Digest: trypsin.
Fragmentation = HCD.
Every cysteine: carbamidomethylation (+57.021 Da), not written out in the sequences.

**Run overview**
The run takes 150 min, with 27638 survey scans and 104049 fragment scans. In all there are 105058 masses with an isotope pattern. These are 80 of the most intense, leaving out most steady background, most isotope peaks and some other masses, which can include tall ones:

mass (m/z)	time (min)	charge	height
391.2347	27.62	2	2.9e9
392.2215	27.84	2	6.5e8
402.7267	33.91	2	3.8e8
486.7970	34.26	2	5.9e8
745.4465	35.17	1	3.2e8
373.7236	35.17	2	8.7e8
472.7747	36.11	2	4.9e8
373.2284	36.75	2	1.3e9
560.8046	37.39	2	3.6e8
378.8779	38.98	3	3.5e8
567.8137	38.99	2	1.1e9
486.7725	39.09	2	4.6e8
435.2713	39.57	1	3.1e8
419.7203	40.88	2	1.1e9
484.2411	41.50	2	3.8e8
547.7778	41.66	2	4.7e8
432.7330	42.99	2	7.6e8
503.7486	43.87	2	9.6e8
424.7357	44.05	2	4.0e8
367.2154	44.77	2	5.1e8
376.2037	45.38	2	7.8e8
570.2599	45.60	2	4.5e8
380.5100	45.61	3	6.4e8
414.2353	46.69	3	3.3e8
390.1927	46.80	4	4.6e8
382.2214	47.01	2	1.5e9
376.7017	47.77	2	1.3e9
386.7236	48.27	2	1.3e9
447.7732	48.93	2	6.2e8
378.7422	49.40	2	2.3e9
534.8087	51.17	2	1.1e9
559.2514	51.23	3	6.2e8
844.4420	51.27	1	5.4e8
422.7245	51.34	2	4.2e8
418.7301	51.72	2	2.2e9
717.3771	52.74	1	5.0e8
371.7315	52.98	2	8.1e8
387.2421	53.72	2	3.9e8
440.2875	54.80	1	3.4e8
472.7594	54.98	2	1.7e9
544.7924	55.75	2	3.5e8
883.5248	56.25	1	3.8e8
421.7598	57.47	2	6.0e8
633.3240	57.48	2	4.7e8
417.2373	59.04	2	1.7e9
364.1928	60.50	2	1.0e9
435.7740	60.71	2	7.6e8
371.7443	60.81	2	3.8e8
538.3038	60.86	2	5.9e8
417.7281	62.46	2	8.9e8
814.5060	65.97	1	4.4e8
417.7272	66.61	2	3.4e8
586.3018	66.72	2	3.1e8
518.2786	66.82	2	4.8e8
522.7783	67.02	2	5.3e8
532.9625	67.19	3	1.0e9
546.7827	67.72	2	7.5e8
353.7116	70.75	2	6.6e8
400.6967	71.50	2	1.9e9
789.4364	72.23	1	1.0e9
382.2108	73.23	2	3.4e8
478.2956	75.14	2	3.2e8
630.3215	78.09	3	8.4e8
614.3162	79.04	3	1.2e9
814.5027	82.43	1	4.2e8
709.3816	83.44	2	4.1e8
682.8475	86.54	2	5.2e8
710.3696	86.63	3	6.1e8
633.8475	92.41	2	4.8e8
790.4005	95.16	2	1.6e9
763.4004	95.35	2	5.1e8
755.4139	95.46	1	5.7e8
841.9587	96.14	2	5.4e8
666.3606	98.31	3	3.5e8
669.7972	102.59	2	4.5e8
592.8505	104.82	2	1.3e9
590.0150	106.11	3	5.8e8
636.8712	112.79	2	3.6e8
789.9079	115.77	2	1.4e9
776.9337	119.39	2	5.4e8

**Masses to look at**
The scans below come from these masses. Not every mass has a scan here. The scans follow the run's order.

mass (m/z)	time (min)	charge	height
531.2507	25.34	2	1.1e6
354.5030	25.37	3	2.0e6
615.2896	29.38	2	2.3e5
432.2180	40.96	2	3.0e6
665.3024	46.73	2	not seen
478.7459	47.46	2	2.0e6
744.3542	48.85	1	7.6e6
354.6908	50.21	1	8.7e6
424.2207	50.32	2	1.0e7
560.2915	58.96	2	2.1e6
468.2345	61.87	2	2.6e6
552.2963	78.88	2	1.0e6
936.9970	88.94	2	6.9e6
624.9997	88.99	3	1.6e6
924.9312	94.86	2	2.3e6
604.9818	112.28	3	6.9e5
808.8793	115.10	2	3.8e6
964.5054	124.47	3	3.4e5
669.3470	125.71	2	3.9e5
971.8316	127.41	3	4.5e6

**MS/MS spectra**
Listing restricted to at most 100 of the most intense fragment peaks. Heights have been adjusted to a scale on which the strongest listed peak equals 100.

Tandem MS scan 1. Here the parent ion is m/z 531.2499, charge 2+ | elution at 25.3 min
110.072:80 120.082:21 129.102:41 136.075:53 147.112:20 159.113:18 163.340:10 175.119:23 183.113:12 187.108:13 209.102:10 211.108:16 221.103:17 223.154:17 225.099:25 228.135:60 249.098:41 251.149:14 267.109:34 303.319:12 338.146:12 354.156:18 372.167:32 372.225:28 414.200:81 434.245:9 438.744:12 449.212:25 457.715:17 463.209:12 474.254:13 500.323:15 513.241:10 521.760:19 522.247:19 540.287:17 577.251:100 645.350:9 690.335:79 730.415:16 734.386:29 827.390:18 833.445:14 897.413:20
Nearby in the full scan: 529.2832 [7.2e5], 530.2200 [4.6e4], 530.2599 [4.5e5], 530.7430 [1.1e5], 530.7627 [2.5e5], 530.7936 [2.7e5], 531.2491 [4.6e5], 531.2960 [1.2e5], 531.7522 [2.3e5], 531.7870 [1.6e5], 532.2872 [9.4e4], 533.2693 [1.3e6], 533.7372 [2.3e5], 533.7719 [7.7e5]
Fragment annotation:
175.119  y1
463.209  y3
577.251  y4
690.335  y5
827.390  y6
414.200  y6++
457.715  y7++
372.167  b3
354.156  b3-H2O
522.247  prec-H2O++
223.154  int(HI-CO)
225.099  int(SH)
228.135  int(IN)
251.149  int(HI)
110.072  immonium H
120.082  immonium F
Candidate: FSHINQCR (high)

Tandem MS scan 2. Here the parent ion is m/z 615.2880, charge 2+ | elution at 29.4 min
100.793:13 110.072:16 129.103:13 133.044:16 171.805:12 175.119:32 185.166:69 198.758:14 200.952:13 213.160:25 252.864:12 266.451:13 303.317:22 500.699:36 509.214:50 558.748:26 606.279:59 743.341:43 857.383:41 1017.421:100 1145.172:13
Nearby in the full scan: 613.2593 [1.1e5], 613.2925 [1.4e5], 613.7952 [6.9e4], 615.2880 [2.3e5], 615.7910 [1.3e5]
Fragment annotation:
175.119  y1
606.279  y5
743.341  y6
857.383  y7
1017.421  y8
509.214  y8++
558.748  y9++
213.160  b2
500.699  y8-NH3++
185.166  a2
110.072  immonium H
133.044  immonium C(cam)
Candidate: IVCNHSNTER (high)

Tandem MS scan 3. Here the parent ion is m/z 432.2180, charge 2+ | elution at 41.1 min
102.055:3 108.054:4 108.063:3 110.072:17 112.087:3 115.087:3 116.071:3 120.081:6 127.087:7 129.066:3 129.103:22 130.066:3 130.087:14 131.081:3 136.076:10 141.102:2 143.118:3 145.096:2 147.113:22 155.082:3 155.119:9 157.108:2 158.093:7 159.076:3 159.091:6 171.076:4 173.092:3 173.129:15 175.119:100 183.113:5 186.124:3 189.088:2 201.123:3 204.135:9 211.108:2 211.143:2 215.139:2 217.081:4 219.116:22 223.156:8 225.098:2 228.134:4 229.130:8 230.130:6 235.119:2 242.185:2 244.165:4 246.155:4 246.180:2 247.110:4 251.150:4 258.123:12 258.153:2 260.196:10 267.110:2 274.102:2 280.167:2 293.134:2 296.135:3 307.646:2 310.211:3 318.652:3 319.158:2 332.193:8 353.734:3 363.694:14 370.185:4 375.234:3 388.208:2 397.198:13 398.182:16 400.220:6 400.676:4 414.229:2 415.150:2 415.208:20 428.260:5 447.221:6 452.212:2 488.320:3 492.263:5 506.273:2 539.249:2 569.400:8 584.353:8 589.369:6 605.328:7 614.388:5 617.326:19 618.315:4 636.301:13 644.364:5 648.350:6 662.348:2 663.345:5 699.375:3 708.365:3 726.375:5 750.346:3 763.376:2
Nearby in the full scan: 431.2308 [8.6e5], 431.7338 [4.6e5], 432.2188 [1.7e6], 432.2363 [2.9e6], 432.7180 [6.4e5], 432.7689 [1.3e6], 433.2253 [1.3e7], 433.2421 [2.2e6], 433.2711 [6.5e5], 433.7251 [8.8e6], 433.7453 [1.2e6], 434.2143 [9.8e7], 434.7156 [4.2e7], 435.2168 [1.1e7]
Fragment annotation:
147.113  y1
204.135  y2
332.193  y4
447.221  y5
617.326  y7
247.110  b2
129.103  y1-H2O
130.087  y1-NH3
186.124  y2-H2O
699.375  y8-NH3
183.113  b2-CH4SO
219.116  a2
400.220  prec-CH4SO++
Candidate: M(+15.99)VGLDGAGK (high)

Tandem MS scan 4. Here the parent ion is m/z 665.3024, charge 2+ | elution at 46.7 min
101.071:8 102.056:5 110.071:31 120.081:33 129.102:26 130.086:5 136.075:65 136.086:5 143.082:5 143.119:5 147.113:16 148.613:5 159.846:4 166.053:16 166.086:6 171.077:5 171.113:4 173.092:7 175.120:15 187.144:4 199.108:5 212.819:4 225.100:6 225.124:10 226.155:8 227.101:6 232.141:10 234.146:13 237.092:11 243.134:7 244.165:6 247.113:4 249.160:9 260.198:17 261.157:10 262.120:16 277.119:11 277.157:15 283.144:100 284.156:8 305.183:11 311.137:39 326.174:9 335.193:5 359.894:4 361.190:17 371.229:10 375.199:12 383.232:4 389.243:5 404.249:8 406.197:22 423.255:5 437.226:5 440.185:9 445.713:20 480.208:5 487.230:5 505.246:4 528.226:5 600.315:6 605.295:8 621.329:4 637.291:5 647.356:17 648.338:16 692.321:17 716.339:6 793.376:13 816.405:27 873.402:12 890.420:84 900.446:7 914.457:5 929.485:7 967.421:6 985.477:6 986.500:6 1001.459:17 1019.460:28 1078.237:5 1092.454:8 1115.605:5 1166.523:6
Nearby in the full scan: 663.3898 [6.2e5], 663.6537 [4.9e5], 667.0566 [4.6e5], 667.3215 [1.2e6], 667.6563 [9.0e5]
Fragment annotation:
147.113  y1
261.157  y2
375.199  y3
605.295  y5
692.321  y6
793.376  y7
890.420  y8
445.713  y8++
1019.460  y9
1166.523  y10
311.137  b2
440.185  b3
129.102  y1-H2O
130.086  y1-NH3
873.402  y8-NH3
1001.459  y9-H2O
283.144  a2
171.113  int(PT-CO)
199.108  int(PT)
227.101  int(EP)
277.119  int(FE)
102.056  immonium E
120.081  immonium F
136.075  immonium Y
Candidate: YFEPTSTENNK (high)

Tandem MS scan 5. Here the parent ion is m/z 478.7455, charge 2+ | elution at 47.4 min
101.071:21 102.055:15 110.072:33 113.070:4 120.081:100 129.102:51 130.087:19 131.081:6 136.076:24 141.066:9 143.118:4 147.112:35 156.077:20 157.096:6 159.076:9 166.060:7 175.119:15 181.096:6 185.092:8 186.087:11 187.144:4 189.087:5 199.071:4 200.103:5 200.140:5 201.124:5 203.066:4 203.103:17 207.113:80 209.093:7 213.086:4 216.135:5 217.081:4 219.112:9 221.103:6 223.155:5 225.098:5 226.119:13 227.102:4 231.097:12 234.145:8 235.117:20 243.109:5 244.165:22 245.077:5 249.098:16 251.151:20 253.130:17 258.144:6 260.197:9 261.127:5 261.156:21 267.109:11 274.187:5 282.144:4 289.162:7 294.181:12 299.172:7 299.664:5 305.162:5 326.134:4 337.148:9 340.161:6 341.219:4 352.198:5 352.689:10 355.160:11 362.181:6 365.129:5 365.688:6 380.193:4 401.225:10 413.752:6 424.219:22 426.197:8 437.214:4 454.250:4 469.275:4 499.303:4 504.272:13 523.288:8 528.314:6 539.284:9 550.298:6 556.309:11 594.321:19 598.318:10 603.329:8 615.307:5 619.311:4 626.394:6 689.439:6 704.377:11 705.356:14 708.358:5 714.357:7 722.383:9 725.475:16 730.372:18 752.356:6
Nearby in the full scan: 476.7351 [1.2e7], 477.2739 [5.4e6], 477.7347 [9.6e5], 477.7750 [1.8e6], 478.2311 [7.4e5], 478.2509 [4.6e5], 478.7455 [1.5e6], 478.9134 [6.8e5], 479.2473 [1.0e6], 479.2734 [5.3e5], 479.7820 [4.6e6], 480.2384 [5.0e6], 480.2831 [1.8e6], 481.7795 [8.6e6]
Fragment annotation:
147.112  y1
261.156  y2
424.219  y3
523.288  y4
594.321  y5
722.383  y6
129.102  y1-H2O
130.087  y1-NH3
705.356  y6-NH3
207.113  a2
299.172  int(QAV)
101.071  immonium Q
120.081  immonium F
136.076  immonium Y
Candidate: SFQAVYNK (high)

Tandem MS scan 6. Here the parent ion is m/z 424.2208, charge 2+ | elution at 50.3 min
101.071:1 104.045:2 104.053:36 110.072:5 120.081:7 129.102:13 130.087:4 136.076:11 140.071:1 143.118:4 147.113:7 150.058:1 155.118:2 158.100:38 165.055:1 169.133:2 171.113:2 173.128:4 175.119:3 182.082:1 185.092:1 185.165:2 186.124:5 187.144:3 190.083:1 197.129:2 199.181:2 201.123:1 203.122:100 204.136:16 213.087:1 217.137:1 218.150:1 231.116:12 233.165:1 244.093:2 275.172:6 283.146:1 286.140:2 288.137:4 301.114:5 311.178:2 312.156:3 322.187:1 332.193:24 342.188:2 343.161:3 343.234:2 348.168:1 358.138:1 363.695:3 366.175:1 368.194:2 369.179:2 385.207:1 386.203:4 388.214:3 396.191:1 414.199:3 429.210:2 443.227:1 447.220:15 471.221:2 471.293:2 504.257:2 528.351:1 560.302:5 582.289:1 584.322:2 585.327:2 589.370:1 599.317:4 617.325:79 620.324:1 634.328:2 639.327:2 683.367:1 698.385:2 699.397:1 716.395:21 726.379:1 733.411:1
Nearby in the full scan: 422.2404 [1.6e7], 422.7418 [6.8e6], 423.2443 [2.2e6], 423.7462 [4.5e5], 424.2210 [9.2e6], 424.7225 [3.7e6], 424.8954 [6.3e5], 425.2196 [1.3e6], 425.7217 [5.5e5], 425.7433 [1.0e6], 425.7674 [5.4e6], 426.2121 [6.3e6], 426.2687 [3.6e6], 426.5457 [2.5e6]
Against scan 3, the neutral mass is about 15.99 Da lighter. The peaks in common include that scan's y1, y2, y4, y5 and y7. Moved by the same mass: that scan's b2 to 231.116.
Fragment annotation:
147.113  y1
204.136  y2
275.172  y3
332.193  y4
447.220  y5
560.302  y6
617.325  y7
716.395  y8
231.116  b2
288.137  b3
129.102  y1-H2O
130.087  y1-NH3
186.124  y2-H2O
429.210  y5-H2O
599.317  y7-H2O
698.385  y8-H2O
203.122  a2
143.118  int(GL-CO)
171.113  int(GL)
244.093  int(DGA)
286.140  int(GLD)
301.114  int(DGAG)
343.161  int(GLDG)
385.207  int(VGLD)
104.053  immonium M
Candidate: MVGLDGAGK (high)

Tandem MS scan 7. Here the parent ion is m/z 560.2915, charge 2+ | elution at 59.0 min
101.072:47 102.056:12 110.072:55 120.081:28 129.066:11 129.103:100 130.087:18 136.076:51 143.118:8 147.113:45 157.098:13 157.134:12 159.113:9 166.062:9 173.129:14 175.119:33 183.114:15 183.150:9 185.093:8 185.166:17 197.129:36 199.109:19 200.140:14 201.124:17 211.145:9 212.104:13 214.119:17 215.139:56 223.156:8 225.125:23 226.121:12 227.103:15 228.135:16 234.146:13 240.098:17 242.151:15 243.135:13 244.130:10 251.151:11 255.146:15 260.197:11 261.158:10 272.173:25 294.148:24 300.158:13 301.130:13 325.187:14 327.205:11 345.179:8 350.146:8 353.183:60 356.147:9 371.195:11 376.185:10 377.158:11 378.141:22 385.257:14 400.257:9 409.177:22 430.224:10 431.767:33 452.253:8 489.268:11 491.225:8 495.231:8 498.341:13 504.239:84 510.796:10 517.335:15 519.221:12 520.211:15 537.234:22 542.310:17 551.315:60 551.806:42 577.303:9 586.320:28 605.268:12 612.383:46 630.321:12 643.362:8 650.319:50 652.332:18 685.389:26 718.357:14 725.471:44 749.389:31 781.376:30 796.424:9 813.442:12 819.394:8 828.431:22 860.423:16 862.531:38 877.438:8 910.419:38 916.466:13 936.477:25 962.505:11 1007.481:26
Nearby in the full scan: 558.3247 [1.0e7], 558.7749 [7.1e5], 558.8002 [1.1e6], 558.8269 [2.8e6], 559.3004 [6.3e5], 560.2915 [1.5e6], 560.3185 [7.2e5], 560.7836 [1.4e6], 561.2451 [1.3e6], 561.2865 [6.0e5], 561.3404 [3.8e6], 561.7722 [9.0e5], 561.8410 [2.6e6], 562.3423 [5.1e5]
Fragment annotation:
147.113  y1
294.148  y2
409.177  y3
537.234  y4
650.319  y5
749.389  y6
877.438  y7
243.135  b2
371.195  b3
129.103  y1-H2O
130.087  y1-NH3
345.179  y3-CH4SO
519.221  y4-H2O
520.211  y4-NH3
586.320  y5-CH4SO
685.389  y6-CH4SO
860.423  y7-NH3
430.224  y7-H2O++
225.125  b2-H2O
353.183  b3-H2O
452.253  b4-H2O
102.056  a1
215.139  a2
101.072  immonium Q
Candidate: ELQVLQDM(+15.99)K (high)
Probable co-eluting peptide: QEHLNLLPR, charge 2, m/z 560.32; its peaks: y1 175.119, y2 272.173, y3 385.257, y4 498.341, y5 612.383, y6 725.471, y7 862.531

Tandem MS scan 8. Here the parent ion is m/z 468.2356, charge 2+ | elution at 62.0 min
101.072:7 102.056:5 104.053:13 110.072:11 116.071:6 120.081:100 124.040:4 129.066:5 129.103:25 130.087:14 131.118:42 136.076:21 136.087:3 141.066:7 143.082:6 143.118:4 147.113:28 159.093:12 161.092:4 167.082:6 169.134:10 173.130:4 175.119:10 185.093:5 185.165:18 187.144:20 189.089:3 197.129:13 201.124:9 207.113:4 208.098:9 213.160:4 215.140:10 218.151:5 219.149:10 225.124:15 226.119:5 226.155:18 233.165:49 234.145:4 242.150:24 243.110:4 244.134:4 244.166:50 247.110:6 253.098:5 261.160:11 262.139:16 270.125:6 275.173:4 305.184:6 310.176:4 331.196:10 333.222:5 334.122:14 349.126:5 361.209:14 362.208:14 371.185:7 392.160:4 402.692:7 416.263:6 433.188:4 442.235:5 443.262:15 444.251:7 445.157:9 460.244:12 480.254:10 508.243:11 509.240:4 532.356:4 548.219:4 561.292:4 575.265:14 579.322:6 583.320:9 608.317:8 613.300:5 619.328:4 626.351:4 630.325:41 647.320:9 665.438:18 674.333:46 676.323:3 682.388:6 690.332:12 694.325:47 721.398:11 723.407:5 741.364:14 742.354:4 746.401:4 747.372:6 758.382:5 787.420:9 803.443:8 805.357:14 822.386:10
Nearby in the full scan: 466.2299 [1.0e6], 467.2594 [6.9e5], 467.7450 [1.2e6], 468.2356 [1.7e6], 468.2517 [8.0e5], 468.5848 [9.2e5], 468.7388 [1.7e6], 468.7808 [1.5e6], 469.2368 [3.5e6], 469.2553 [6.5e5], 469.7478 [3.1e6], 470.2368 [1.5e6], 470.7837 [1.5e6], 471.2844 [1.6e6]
Fragment annotation:
147.113  y1
262.139  y2
361.209  y3
508.243  y4
694.325  y5
822.386  y6
242.150  b2
575.265  b4
674.333  b5
129.103  y1-H2O
130.087  y1-NH3
630.325  y5-CH4SO
758.382  y6-CH4SO
805.357  y6-NH3
402.692  y6-H2O++
225.124  b2-NH3
433.188  int(WM(+15.99)V)
548.219  int(WM(+15.99)VD)
101.072  immonium Q
104.053  immonium M
159.093  immonium W
Candidate: LQWM(+15.99)VDK (high)

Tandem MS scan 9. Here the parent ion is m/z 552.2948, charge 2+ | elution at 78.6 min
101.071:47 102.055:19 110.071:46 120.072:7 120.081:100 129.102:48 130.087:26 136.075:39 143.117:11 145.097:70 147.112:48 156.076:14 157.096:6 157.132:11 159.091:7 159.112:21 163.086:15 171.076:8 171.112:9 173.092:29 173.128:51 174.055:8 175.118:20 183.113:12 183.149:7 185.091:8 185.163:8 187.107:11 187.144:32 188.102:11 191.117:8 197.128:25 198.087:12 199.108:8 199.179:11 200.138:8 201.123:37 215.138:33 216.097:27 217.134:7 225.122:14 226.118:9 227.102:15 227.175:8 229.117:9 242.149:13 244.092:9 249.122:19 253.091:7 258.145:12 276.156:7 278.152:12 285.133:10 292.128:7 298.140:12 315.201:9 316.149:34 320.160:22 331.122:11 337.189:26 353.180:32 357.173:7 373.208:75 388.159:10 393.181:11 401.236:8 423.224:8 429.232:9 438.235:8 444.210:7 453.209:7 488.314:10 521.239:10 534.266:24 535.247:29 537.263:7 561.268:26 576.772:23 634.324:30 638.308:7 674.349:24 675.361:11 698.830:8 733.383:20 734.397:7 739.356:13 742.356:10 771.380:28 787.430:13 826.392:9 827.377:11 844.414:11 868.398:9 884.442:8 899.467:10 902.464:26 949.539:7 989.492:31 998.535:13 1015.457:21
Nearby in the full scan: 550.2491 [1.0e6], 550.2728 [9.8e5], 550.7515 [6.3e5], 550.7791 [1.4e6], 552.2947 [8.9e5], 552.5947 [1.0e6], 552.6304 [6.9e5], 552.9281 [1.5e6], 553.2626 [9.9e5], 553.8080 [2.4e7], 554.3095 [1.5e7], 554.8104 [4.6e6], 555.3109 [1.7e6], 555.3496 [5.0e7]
Relative to scan 7, this peptide measures about 15.99 Da lighter. The peaks in common include scan 7's y1. Moved by the same mass: scan 7's y2 to 278.152, y3 to 393.181, y4 to 521.239, y5 to 634.324, y6 to 733.383.
Fragment annotation:
147.112  y1
278.152  y2
393.181  y3
521.239  y4
634.324  y5
733.383  y6
129.102  y1-H2O
130.087  y1-NH3
844.414  y7-NH3
225.122  b2-H2O
353.180  b3-H2O
102.055  a1
215.138  a2
101.071  immonium Q
Candidate: ELQVLQDMK (fairly high)
Probable co-eluting peptide: ISDLIGMPEK, charge 2, m/z 551.79; its peaks: b2 201.123, y2 276.156, b3 316.149, y3 373.208, b4 429.232, y5 561.268, y6 674.349, y8 902.464, y9 989.492

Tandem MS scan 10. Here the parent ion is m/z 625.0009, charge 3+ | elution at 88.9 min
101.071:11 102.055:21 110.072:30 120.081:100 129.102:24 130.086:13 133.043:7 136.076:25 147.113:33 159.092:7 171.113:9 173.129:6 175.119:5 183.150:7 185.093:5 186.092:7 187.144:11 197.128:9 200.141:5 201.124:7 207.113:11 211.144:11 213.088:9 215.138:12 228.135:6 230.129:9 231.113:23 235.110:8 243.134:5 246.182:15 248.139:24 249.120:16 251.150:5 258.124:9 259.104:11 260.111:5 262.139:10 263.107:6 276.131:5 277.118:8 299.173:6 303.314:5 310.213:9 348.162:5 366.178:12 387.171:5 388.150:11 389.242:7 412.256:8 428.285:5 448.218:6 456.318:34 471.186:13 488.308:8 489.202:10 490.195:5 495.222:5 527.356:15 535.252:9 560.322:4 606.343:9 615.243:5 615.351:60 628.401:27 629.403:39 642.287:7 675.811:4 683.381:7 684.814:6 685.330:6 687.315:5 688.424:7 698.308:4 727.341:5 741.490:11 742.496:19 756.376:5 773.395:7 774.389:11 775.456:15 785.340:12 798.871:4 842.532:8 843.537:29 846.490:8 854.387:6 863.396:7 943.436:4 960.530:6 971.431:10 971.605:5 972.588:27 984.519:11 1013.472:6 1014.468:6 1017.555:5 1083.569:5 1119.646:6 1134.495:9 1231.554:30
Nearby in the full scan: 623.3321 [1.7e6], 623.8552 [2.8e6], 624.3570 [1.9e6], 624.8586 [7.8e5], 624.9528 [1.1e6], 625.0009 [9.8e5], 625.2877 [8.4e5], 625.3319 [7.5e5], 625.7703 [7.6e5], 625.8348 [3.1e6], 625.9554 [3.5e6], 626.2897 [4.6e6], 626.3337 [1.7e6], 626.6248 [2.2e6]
Fragment annotation:
147.113  y1
389.242  y3
488.308  y4
688.424  y6
775.456  y7
846.490  y8
960.530  y10
1017.555  y11
171.113  b2
412.256  b5
129.102  y1-H2O
130.086  y1-NH3
102.055  immonium E
133.043  immonium C(cam)
Candidate: IGVAAICNGGGGASSIVIEK (fairly high)

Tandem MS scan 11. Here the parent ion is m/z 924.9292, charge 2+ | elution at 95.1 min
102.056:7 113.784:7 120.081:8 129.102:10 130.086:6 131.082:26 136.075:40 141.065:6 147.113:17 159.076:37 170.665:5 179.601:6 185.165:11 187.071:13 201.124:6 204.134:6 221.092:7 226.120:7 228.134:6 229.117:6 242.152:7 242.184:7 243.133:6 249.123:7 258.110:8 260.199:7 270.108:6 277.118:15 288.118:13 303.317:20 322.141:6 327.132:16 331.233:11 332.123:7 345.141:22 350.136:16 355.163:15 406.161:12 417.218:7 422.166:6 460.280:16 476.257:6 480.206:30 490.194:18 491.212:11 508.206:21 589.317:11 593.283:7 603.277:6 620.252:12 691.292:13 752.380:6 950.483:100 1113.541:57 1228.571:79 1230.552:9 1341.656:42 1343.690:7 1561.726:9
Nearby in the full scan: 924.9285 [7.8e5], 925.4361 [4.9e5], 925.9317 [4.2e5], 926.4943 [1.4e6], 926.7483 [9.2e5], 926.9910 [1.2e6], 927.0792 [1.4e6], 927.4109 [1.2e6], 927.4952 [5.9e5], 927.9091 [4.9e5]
Fragment annotation:
147.113  y1
260.199  y2
331.233  y3
460.280  y4
589.317  y5
752.380  y6
950.483  y8
1113.541  y9
1228.571  y10
1341.656  y11
1561.726  y13
159.076  b2
288.118  b3
345.141  b4
508.206  b5
129.102  y1-H2O
130.086  y1-NH3
242.184  y2-H2O
141.065  b2-H2O
270.108  b3-H2O
327.132  b4-H2O
490.194  b5-H2O
603.277  b6-H2O
131.082  a2
480.206  a5
187.071  int(EG)
201.124  int(ID-CO)
221.092  int(GY)
229.117  int(ID)
258.110  int(AEG)
332.123  int(EGY-H2O)
350.136  int(EGY)
491.212  int(PTYE)
620.252  int(PTYEE)
691.292  int(PTYEEA)
102.056  immonium E
136.075  immonium Y
Candidate: SAEGYIDYPTYEEALK (high)

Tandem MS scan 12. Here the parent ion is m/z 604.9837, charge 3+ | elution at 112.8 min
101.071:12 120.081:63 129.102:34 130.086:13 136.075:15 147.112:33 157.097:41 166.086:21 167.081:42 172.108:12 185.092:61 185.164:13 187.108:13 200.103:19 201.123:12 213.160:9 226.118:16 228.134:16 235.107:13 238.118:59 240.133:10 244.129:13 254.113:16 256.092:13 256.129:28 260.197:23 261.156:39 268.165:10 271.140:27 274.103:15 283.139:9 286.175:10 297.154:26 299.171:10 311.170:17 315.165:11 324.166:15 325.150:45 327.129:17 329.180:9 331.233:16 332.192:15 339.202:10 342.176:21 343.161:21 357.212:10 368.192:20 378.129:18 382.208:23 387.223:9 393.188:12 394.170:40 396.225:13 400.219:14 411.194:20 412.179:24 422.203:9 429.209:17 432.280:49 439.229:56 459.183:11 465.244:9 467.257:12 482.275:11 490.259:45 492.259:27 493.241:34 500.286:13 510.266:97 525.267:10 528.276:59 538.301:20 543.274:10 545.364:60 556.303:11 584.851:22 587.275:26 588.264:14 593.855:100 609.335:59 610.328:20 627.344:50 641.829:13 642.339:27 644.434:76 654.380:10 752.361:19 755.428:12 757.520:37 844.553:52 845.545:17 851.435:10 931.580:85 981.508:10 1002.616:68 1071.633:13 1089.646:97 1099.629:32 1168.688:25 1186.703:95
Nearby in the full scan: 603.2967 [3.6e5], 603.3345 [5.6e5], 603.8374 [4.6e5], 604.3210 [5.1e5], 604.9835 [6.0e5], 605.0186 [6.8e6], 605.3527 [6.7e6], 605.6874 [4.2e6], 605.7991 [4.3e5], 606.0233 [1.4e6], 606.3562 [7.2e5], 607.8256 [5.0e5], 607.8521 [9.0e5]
Fragment annotation: -
Candidate: unassigned

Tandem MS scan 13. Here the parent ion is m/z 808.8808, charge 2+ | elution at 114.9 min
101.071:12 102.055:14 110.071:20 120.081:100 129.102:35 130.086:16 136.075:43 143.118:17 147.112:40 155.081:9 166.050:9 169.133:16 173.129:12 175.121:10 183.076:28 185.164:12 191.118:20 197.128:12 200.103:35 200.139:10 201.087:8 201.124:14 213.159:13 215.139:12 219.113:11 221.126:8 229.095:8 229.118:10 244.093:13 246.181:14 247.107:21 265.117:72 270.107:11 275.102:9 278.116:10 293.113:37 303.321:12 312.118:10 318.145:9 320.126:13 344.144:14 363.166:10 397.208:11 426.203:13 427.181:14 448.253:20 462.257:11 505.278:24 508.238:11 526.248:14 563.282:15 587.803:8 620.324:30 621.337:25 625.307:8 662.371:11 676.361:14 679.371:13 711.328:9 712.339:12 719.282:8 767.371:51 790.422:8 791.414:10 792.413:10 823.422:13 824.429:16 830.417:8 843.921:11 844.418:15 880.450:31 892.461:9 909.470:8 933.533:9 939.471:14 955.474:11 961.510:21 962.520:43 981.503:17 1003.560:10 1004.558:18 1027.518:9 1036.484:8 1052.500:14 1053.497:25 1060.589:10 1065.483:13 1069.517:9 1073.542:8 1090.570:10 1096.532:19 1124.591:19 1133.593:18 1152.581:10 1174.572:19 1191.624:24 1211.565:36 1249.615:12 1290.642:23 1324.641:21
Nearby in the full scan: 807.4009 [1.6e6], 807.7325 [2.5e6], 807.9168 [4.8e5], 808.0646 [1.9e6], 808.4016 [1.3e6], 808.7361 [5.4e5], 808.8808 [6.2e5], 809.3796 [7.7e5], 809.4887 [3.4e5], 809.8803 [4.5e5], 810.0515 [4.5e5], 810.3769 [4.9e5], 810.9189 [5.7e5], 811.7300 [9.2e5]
Fragment annotation:
147.112  y1
246.181  y2
505.278  y4
767.371  y6
880.450  y7
981.503  y8
1096.532  y9
1211.565  y10
1324.641  y11
293.113  b2
129.102  y1-H2O
130.086  y1-NH3
275.102  b2-H2O
719.282  b6-H2O
102.055  a1
265.117  a2
344.144  int(LDD)
101.071  immonium Q
120.081  immonium F
136.075  immonium Y
Candidate: EYLDDTLFDMQVK (high)

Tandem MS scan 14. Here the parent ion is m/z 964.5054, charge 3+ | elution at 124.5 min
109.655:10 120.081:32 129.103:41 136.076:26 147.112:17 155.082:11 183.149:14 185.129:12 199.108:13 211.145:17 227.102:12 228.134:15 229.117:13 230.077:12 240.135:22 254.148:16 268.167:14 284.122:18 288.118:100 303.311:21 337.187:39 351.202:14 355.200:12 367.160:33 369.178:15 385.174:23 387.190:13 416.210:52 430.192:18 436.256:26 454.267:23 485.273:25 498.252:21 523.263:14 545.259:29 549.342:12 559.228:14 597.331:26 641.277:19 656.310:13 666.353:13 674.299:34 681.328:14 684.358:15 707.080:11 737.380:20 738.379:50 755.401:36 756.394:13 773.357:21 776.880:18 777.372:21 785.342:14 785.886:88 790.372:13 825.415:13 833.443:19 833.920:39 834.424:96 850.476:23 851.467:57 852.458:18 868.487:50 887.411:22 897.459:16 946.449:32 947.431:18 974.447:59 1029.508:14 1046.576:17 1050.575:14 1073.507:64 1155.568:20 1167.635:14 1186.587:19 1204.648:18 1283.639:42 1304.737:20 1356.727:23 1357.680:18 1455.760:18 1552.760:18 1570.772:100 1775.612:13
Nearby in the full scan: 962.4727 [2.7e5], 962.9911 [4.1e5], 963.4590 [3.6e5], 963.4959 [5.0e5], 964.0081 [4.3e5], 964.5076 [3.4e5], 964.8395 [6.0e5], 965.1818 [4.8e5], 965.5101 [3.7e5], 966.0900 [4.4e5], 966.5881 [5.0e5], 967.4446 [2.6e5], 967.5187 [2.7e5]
Fragment annotation:
288.118  y3
416.210  y4
545.259  y5
674.299  y6
773.357  y7
387.190  y7++
887.411  y8
974.447  y9
1073.507  y10
1186.587  y11
1570.772  y15
785.886  y15++
485.273  b5
755.401  b8
868.487  b9
1552.760  y15-H2O
776.880  y15-H2O++
777.372  y15-NH3++
254.148  b3-H2O
369.178  b4-NH3
737.380  b8-H2O
738.379  b8-NH3
850.476  b9-H2O
851.467  b9-NH3
1204.648  b13-H2O
1304.737  b14-NH3
155.082  int(PG)
183.149  int(LP-CO)
199.108  int(PE-CO)
211.145  int(LP)
227.102  int(PE)
228.134  int(LN)
229.117  int(VE)
268.167  int(PLG)
284.122  int(PEG)
337.187  int(EKP-H2O)
355.200  int(EKP)
385.174  int(PEGT)
430.192  int(SNVE)
454.267  int(PLGSV)
498.252  int(PEGTI)
Candidate: ASLNVGNVLPLGSVPEGTIVSNVEEKPGD (fairly high)

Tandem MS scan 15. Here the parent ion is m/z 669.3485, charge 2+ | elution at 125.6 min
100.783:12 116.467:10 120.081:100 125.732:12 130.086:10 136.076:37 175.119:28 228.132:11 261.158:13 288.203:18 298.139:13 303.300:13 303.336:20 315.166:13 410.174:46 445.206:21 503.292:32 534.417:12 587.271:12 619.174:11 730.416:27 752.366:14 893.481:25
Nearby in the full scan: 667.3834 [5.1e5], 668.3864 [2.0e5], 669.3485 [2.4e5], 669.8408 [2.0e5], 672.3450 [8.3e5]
Fragment annotation:
175.119  y1
288.203  y2
503.292  y5
730.416  y7
893.481  y8
298.139  b3
445.206  b4
228.132  int(NI)
120.081  immonium F
136.076  immonium Y
Candidate: (-17.03)-QVSFYNIGASLR (high)

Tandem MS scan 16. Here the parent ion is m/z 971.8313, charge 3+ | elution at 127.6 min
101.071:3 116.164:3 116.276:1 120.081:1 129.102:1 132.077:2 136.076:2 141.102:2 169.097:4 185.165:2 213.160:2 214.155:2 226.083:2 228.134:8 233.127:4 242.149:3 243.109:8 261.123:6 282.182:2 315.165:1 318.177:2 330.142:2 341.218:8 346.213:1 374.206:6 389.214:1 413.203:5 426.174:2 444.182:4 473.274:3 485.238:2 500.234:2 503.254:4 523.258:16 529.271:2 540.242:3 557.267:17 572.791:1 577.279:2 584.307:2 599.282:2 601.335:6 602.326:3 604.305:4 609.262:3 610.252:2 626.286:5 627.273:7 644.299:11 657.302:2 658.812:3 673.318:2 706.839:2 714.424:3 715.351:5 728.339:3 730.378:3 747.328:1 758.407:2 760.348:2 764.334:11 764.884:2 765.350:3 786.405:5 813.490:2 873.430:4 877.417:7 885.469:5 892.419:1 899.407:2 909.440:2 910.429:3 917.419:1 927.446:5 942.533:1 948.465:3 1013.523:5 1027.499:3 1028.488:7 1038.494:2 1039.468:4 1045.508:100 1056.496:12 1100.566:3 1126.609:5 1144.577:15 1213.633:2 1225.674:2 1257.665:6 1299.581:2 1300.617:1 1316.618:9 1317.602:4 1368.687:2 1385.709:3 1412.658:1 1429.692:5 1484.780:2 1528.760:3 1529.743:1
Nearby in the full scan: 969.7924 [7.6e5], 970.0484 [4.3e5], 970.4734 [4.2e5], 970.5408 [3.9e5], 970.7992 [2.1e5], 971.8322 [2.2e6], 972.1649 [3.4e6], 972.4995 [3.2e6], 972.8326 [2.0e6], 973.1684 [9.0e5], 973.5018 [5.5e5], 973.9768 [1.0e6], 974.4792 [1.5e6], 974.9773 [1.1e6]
Fragment annotation:
318.177  y3
389.214  y4
503.254  y5
604.305  y6
764.334  y7
877.417  y8
948.465  y9
1045.508  y10
523.258  y10++
1144.577  y11
572.791  y11++
1257.665  y12
1385.709  y13
1484.780  y14
243.109  b2
330.142  b3
444.182  b4
557.267  b5
644.299  b6
927.446  b9
1056.496  b10
1316.618  b12
1429.692  b13
1528.760  b14
129.102  y1-H2O
1027.499  y10-H2O
1028.488  y10-NH3
1368.687  y13-NH3
226.083  b2-NH3
426.174  b4-H2O
540.242  b5-NH3
626.286  b6-H2O
627.273  b6-NH3
909.440  b9-H2O
910.429  b9-NH3
1038.494  b10-H2O
1039.468  b10-NH3
1299.581  b12-NH3
1412.658  b13-NH3
529.271  a5
141.102  int(PA-CO)
169.097  int(PA)
185.165  int(IV-CO)
213.160  int(IV)
214.155  int(QL-CO)
228.134  int(NL)
233.127  int(PY-CO)
242.149  int(QL)
261.123  int(PY)
282.182  int(PAI)
315.165  int(SNL)
341.218  int(IVQ)
374.206  int(PYI)
413.203  int(PSVE)
473.274  int(PYIV)
601.335  int(PYIVQ)
657.302  int(PAICTN)
673.318  int(PSVEPY)
101.071  immonium Q
136.076  immonium Y
Candidate: NQSNLSPSVEPYIVQLVPAICTNAGNK (high)

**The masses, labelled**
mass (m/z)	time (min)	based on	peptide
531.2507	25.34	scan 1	FSHINQCR
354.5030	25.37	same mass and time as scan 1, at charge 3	FSHINQCR
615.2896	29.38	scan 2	IVCNHSNTER
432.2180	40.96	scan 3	M(+15.99)VGLDGAGK
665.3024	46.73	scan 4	YFEPTSTENNK
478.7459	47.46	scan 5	SFQAVYNK
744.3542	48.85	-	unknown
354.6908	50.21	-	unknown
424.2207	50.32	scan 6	MVGLDGAGK
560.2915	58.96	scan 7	ELQVLQDM(+15.99)K
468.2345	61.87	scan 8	LQWM(+15.99)VDK
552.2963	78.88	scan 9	ELQVLQDMK
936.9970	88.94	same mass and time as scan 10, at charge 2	IGVAAICNGGGGASSIVIEK
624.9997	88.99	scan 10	IGVAAICNGGGGASSIVIEK
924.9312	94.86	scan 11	SAEGYIDYPTYEEALK
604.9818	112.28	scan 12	unknown
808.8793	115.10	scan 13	EYLDDTLFDMQVK
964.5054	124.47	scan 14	ASLNVGNVLPLGSVPEGTIVSNVEEKPGD
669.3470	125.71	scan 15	(-17.03)-QVSFYNIGASLR
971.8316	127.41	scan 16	NQSNLSPSVEPYIVQLVPAICTNAGNK